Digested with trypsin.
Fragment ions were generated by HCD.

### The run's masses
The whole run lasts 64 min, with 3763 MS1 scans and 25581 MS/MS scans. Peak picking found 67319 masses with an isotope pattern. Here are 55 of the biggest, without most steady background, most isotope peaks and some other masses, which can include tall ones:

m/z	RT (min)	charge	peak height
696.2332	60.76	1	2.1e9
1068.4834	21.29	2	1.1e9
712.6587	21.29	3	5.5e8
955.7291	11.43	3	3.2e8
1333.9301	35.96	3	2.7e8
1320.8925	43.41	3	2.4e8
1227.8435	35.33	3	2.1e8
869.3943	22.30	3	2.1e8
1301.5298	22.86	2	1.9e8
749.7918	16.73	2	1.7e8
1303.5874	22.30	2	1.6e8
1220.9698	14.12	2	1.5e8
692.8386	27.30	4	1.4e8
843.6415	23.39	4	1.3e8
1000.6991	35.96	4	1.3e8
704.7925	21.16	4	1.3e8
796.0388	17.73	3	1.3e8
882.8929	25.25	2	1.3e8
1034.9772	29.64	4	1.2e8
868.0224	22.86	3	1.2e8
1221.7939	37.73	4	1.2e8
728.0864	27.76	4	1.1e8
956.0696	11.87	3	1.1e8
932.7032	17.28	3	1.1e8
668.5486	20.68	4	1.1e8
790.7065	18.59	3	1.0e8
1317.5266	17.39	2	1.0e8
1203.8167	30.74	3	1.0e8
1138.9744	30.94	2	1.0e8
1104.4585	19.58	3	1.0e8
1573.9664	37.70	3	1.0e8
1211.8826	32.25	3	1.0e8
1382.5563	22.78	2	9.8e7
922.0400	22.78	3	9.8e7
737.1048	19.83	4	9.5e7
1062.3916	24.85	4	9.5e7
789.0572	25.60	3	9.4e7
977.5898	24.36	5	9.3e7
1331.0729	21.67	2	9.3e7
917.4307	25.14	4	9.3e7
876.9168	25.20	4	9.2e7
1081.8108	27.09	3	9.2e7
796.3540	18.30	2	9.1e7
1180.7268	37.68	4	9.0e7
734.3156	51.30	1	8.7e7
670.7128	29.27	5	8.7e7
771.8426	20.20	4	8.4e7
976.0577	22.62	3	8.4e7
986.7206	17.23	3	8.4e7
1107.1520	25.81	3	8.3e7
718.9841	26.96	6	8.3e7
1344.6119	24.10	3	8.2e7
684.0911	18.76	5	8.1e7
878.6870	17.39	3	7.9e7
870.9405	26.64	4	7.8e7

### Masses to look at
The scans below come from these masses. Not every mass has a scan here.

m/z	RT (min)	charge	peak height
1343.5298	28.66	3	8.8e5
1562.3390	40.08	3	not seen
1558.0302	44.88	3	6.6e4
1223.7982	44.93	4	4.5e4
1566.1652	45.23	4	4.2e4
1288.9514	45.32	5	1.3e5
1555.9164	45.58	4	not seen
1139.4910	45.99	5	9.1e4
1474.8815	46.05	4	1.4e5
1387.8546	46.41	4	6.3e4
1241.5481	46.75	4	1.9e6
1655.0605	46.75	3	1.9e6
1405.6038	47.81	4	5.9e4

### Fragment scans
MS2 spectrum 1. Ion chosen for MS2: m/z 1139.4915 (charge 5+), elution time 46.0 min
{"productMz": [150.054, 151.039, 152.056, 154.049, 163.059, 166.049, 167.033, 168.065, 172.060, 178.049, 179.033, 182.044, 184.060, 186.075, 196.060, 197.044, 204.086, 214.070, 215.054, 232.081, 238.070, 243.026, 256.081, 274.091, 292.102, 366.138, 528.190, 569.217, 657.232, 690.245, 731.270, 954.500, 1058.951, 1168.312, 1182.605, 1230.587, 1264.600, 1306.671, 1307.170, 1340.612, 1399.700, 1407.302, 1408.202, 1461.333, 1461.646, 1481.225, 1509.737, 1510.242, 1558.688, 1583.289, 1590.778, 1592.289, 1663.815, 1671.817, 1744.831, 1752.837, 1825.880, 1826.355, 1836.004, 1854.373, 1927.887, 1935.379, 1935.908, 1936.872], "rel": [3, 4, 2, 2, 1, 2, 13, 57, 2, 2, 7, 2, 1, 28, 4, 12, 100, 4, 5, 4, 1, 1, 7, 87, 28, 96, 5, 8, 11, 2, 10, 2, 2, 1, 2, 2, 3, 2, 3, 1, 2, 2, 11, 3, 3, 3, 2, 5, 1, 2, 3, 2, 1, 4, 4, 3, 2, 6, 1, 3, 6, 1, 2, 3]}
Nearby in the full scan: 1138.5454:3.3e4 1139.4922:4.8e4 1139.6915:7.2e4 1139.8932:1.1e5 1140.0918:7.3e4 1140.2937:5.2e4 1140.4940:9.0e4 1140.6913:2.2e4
What it could be: no confident match

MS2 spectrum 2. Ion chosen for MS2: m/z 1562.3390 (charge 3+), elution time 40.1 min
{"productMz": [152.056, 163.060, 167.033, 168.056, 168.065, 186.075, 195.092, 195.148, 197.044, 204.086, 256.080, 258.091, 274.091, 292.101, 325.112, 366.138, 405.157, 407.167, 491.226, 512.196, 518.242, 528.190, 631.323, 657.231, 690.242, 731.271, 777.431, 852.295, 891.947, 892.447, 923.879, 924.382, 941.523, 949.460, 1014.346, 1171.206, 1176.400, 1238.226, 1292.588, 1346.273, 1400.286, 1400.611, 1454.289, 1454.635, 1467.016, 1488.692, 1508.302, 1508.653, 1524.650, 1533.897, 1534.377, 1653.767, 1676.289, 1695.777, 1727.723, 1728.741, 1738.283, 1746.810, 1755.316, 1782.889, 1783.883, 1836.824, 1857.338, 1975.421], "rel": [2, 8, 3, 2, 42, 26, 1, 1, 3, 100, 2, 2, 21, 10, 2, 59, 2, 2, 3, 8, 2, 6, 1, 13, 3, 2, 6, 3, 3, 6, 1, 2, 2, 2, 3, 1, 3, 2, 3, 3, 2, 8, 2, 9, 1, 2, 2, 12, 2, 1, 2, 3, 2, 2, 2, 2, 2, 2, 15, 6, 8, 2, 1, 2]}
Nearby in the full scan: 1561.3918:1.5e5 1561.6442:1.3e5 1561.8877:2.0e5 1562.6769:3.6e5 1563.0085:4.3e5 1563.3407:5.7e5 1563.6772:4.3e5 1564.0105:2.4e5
What it could be: not identified

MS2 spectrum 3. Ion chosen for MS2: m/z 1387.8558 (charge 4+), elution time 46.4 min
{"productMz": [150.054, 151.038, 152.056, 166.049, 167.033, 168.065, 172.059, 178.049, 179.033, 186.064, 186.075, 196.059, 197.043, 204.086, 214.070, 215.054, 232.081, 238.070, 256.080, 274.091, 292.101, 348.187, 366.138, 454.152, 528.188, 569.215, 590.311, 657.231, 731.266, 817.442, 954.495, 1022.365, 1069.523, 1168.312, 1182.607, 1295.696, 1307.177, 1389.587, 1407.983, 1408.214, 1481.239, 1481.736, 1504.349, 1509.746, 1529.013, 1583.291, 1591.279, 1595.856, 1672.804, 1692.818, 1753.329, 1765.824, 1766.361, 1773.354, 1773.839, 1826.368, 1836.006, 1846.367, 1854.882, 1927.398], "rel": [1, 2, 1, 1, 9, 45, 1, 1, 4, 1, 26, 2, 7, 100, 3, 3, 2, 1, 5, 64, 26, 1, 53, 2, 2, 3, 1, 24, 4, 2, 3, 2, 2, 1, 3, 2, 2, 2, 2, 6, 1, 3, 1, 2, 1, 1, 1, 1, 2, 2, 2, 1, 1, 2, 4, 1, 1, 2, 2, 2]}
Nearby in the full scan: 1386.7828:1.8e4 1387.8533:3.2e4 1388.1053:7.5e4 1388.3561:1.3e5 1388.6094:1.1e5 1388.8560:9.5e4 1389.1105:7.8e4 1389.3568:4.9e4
What it could be:
#1 AFENVTDLQWLILDHNLLENSK with an N-glycan of about 2936 Da, composition not settled (90%)
Ions assigned: 204.086 is HexNAc oxonium; 274.091 is NeuAc-H2O oxonium; 366.138 is HexHexNAc oxonium; 168.065 is HexNAc-2H2O oxonium; 186.075 is HexNAc-H2O oxonium; 292.101 is NeuAc oxonium; 657.231 is HexHexNAcNeuAc oxonium; 1408.214 is Y1++; 1182.607 is y10+; 954.495 is y8+; 1481.736 is Y1+Fuc++ iso1; 1509.746 is Y2++; 528.188 is Hex2HexNAc oxonium; 1295.696 is y11+; 817.442 is y7+; 1069.523 is y9+; 1836.006 is y15+; 1481.239 is Y1+Fuc++; 590.311 is y5+; 348.187 is y3+

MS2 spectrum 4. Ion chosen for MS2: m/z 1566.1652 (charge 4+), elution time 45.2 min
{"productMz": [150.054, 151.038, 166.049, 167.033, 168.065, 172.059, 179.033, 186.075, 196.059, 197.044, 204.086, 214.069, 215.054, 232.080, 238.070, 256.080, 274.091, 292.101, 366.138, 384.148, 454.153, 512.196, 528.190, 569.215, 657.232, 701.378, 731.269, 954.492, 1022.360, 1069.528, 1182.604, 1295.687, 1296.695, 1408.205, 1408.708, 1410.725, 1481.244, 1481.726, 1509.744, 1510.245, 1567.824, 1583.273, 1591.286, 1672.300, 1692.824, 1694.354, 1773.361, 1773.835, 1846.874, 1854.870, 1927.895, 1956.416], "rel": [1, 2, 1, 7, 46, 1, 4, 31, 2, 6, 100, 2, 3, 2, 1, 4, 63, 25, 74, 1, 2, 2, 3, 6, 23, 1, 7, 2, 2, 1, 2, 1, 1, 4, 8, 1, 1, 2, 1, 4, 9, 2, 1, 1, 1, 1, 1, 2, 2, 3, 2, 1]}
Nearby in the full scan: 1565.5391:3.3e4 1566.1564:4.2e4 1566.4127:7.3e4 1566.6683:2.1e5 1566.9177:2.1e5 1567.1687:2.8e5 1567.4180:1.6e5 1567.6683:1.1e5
What it could be: not identified

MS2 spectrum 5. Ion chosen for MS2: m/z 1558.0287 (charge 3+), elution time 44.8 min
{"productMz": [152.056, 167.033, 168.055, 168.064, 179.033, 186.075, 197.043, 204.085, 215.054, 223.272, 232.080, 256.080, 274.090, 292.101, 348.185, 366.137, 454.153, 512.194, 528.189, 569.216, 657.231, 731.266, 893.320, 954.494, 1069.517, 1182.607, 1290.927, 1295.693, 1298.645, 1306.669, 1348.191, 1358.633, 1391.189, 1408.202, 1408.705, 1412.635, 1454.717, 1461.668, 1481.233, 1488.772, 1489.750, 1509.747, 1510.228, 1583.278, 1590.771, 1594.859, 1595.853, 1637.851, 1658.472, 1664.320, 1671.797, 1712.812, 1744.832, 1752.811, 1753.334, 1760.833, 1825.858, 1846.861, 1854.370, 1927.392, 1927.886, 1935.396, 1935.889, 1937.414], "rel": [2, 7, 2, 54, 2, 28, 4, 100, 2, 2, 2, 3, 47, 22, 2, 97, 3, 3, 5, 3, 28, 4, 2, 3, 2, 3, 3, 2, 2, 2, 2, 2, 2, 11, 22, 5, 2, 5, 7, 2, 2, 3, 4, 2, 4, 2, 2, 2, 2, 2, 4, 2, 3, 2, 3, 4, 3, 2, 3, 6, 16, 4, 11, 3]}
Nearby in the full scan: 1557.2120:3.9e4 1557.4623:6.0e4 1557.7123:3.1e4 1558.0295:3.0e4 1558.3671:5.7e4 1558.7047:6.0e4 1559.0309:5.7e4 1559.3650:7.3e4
What it could be:
#1 AFEN(+2059.73)VTDLQWLILDHNLLENSK (90%)
Ions assigned: 204.085 is HexNAc oxonium; 366.137 is HexHexNAc oxonium; 168.064 is HexNAc-2H2O oxonium; 274.090 is NeuAc-H2O oxonium; 186.075 is HexNAc-H2O oxonium; 657.231 is HexHexNAcNeuAc oxonium; 1408.705 is Y1++ iso1; 292.101 is NeuAc oxonium; 1408.202 is Y1++; 1481.233 is Y1+Fuc++; 528.189 is Hex2HexNAc oxonium; 1671.797 is Y4++; 1590.771 is Y3++; 1509.747 is Y2++; 512.194 is HexHexNAcFuc oxonium; 954.494 is y8+; 1182.607 is y10+; 1306.669 is Y0++; 1752.811 is Y5++; 1069.517 is y9+; 1595.853 is y13+ iso1; 1295.693 is y11+; 348.185 is y3+; 1594.859 is y13+

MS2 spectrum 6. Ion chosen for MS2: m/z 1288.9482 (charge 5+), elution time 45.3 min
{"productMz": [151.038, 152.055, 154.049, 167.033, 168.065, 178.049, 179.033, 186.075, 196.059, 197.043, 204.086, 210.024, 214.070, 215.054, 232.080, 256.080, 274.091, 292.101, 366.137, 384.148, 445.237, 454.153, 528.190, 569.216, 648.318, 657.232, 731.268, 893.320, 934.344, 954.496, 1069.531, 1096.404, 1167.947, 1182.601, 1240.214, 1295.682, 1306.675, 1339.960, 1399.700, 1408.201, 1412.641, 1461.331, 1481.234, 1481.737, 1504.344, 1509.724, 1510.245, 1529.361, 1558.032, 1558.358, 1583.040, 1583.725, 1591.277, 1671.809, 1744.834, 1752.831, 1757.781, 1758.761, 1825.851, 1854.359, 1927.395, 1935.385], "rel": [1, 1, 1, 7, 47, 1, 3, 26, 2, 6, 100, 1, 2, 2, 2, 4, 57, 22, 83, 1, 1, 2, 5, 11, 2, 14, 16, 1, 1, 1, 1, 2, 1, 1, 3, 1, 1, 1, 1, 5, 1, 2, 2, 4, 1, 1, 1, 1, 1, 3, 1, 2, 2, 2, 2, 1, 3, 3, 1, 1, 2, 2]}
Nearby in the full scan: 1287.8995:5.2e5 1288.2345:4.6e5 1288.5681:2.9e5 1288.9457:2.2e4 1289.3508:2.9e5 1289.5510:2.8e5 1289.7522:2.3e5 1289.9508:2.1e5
What it could be: no peptide assigned

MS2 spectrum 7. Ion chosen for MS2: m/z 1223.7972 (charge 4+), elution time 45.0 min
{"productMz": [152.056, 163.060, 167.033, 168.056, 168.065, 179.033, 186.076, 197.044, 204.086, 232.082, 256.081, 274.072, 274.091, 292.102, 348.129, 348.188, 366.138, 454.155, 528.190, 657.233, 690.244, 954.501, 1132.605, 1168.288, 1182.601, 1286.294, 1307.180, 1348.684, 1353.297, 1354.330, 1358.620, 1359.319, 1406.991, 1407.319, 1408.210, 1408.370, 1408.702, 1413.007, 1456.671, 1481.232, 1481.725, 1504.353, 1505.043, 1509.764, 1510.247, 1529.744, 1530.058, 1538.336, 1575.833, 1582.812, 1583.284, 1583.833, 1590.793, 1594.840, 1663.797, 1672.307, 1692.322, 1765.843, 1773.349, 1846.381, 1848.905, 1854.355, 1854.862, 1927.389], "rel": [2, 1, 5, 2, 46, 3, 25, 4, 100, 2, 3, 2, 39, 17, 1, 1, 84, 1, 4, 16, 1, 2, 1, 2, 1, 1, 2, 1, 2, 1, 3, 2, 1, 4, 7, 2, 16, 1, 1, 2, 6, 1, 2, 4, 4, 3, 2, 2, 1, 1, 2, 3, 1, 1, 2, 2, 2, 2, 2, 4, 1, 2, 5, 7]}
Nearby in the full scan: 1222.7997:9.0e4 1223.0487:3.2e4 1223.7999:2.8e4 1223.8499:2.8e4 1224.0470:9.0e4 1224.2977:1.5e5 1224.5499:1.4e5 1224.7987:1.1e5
What it could be: unidentified

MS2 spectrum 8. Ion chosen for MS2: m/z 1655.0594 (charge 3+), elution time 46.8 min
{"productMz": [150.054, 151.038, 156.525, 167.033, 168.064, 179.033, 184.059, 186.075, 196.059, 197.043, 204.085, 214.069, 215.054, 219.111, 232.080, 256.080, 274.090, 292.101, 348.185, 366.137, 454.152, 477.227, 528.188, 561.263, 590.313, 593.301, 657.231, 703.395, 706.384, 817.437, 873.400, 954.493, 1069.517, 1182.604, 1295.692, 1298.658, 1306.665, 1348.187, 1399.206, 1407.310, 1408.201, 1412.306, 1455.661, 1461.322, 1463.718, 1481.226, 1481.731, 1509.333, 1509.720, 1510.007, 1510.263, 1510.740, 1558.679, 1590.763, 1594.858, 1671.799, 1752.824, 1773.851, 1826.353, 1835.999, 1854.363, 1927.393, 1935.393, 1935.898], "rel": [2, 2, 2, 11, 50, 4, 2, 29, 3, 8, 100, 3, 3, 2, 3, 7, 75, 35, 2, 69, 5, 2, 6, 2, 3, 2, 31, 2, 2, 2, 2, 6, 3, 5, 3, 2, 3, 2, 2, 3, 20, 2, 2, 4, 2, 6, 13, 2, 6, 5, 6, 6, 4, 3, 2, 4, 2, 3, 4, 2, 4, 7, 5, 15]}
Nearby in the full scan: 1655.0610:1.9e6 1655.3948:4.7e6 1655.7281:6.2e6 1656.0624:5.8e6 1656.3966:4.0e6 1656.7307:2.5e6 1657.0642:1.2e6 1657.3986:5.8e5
What it could be:
#1 AFEN(+2350.83)VTDLQWLILDHNLLENSK (90%)
Ions assigned: 204.085 is HexNAc oxonium; 274.090 is NeuAc-H2O oxonium; 366.137 is HexHexNAc oxonium; 168.064 is HexNAc-2H2O oxonium; 292.101 is NeuAc oxonium; 657.231 is HexHexNAcNeuAc oxonium; 186.075 is HexNAc-H2O oxonium; 1408.201 is Y1++; 1481.731 is Y1+Fuc++ iso1; 1481.226 is Y1+Fuc++; 954.493 is y8+; 528.188 is Hex2HexNAc oxonium; 1182.604 is y10+; 1671.799 is Y4++; 1306.665 is Y0++; 1590.763 is Y3++; 1295.692 is y11+; 1069.517 is y9+; 590.313 is y5+; 1752.824 is Y5++; 348.185 is y3+; 477.227 is y4+; 1594.858 is y13+; 561.263 is b5+; 219.111 is b2+; 1835.999 is y15+; 703.395 is y6+; 817.437 is y7+; 873.400 is b8-NH3+

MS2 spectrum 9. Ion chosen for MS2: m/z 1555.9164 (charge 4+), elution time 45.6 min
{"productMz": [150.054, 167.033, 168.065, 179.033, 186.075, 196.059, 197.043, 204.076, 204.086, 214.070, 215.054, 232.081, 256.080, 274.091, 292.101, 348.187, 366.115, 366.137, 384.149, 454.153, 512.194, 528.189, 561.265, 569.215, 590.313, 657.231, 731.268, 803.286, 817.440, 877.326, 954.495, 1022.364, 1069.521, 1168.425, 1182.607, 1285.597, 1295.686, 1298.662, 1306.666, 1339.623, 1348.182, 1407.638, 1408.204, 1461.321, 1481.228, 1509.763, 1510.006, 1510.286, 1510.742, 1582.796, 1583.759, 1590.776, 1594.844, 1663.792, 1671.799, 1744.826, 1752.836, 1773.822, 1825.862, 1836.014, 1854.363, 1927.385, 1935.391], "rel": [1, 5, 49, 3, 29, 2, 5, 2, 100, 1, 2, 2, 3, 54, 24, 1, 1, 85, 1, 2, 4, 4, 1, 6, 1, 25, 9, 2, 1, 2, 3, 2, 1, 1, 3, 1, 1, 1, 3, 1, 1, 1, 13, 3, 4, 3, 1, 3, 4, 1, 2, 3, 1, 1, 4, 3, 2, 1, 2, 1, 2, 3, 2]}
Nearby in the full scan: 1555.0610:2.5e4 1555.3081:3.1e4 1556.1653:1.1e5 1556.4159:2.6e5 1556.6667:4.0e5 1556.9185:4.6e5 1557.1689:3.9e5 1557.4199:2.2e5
What it could be:
#1 AFENVTDLQWLILDHNLLENSK with an N-glycan of about 3608 Da, composition not settled (90%)
Ions assigned: 204.086 is HexNAc oxonium; 366.137 is HexHexNAc oxonium; 274.091 is NeuAc-H2O oxonium; 168.065 is HexNAc-2H2O oxonium; 186.075 is HexNAc-H2O oxonium; 657.231 is HexHexNAcNeuAc oxonium; 292.101 is NeuAc oxonium; 1408.204 is Y1++; 528.189 is Hex2HexNAc oxonium; 512.194 is HexHexNAcFuc oxonium; 1671.799 is Y4++; 1481.228 is Y1+Fuc++; 1182.607 is y10+; 1590.776 is Y3++; 954.495 is y8+; 1509.763 is Y2++; 1306.666 is Y0++; 1752.836 is Y5++; 1594.844 is y13+; 1295.686 is y11+; 1069.521 is y9+; 1836.014 is y15+; 348.187 is y3+; 590.313 is y5+; 561.265 is b5+; 817.440 is y7+

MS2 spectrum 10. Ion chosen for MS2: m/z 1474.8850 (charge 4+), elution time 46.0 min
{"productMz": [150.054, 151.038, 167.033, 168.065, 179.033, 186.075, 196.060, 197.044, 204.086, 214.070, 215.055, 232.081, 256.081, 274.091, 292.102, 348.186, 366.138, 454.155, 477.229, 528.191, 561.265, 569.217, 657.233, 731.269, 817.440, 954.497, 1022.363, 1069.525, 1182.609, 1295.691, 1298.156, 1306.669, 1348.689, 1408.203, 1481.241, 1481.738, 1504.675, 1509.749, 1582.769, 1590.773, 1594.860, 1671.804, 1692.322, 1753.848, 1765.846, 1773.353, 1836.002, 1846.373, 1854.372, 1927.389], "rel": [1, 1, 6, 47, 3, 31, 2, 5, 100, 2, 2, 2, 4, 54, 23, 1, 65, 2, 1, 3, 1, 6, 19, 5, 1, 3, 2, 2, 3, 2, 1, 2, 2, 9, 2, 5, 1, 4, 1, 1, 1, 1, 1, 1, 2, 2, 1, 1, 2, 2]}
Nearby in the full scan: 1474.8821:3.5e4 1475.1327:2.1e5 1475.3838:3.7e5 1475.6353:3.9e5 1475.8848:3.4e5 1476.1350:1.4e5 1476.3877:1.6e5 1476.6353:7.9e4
What it could be:
#1 AFEN(+3284.17)VTDLQWLILDHNLLENSK (90%)
Ions assigned: 204.086 is HexNAc oxonium; 366.138 is HexHexNAc oxonium; 274.091 is NeuAc-H2O oxonium; 168.065 is HexNAc-2H2O oxonium; 186.075 is HexNAc-H2O oxonium; 292.102 is NeuAc oxonium; 657.233 is HexHexNAcNeuAc oxonium; 1408.203 is Y1++; 1481.738 is Y1+Fuc++ iso1; 1509.749 is Y2++; 954.497 is y8+; 528.191 is Hex2HexNAc oxonium; 1182.609 is y10+; 1481.241 is Y1+Fuc++; 1306.669 is Y0++; 1295.691 is y11+; 1069.525 is y9+; 1582.769 is Y2+Fuc++; 1590.773 is Y3++; 1836.002 is y15+; 1594.860 is y13+; 477.229 is y4+; 561.265 is b5+; 1671.804 is Y4++; 348.186 is y3+; 817.440 is y7+

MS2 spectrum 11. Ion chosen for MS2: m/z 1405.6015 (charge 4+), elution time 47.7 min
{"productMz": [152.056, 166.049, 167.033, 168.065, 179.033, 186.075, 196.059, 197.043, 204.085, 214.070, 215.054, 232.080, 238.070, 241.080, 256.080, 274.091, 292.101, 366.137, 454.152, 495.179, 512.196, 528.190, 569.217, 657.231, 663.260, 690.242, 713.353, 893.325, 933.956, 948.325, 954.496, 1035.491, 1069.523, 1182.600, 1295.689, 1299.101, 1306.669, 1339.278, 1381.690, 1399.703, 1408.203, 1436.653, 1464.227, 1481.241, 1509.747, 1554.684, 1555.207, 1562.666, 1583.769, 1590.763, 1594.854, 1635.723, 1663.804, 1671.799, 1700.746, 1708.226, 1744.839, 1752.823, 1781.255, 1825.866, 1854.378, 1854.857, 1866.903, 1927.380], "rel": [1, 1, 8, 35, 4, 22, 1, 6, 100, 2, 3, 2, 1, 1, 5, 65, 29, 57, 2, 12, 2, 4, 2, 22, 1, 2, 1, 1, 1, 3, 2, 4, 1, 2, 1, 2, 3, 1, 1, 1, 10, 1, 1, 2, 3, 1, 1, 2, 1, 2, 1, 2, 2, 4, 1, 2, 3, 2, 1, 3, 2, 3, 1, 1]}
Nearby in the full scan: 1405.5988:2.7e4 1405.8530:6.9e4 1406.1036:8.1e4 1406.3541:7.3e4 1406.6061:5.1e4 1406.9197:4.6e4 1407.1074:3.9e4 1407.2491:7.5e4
What it could be:
#1 AFEN(+3007.06)VTDLQWLILDHNLLENSK (90%)
Ions assigned: 204.085 is HexNAc oxonium; 274.091 is NeuAc-H2O oxonium; 366.137 is HexHexNAc oxonium; 168.065 is HexNAc-2H2O oxonium; 292.101 is NeuAc oxonium; 657.231 is HexHexNAcNeuAc oxonium; 186.075 is HexNAc-H2O oxonium; 1408.203 is Y1++; 1671.799 is Y4++; 528.190 is Hex2HexNAc oxonium; 1509.747 is Y2++; 1306.669 is Y0++; 1752.823 is Y5++; 1590.763 is Y3++; 1481.241 is Y1+Fuc++; 512.196 is HexHexNAcFuc oxonium; 1182.600 is y10+; 954.496 is y8+; 1069.523 is y9+; 1594.854 is y13+; 1295.689 is y11+

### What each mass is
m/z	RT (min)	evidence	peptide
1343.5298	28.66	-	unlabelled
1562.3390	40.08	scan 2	unlabelled
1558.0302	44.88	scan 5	AFEN(+2059.73)VTDLQWLILDHNLLENSK
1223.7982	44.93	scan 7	unlabelled
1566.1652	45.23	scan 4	unlabelled
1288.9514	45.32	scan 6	unlabelled
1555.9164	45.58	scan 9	AFENVTDLQWLILDHNLLENSK, glycosylated (about 3608 Da of glycan, composition uncertain)
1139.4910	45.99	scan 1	unlabelled
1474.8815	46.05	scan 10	AFEN(+3284.17)VTDLQWLILDHNLLENSK
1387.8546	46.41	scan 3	AFENVTDLQWLILDHNLLENSK, glycosylated (about 2936 Da of glycan, composition uncertain)
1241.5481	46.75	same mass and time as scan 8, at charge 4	AFEN(+2350.83)VTDLQWLILDHNLLENSK
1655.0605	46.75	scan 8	AFEN(+2350.83)VTDLQWLILDHNLLENSK
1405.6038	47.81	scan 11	AFEN(+3007.06)VTDLQWLILDHNLLENSK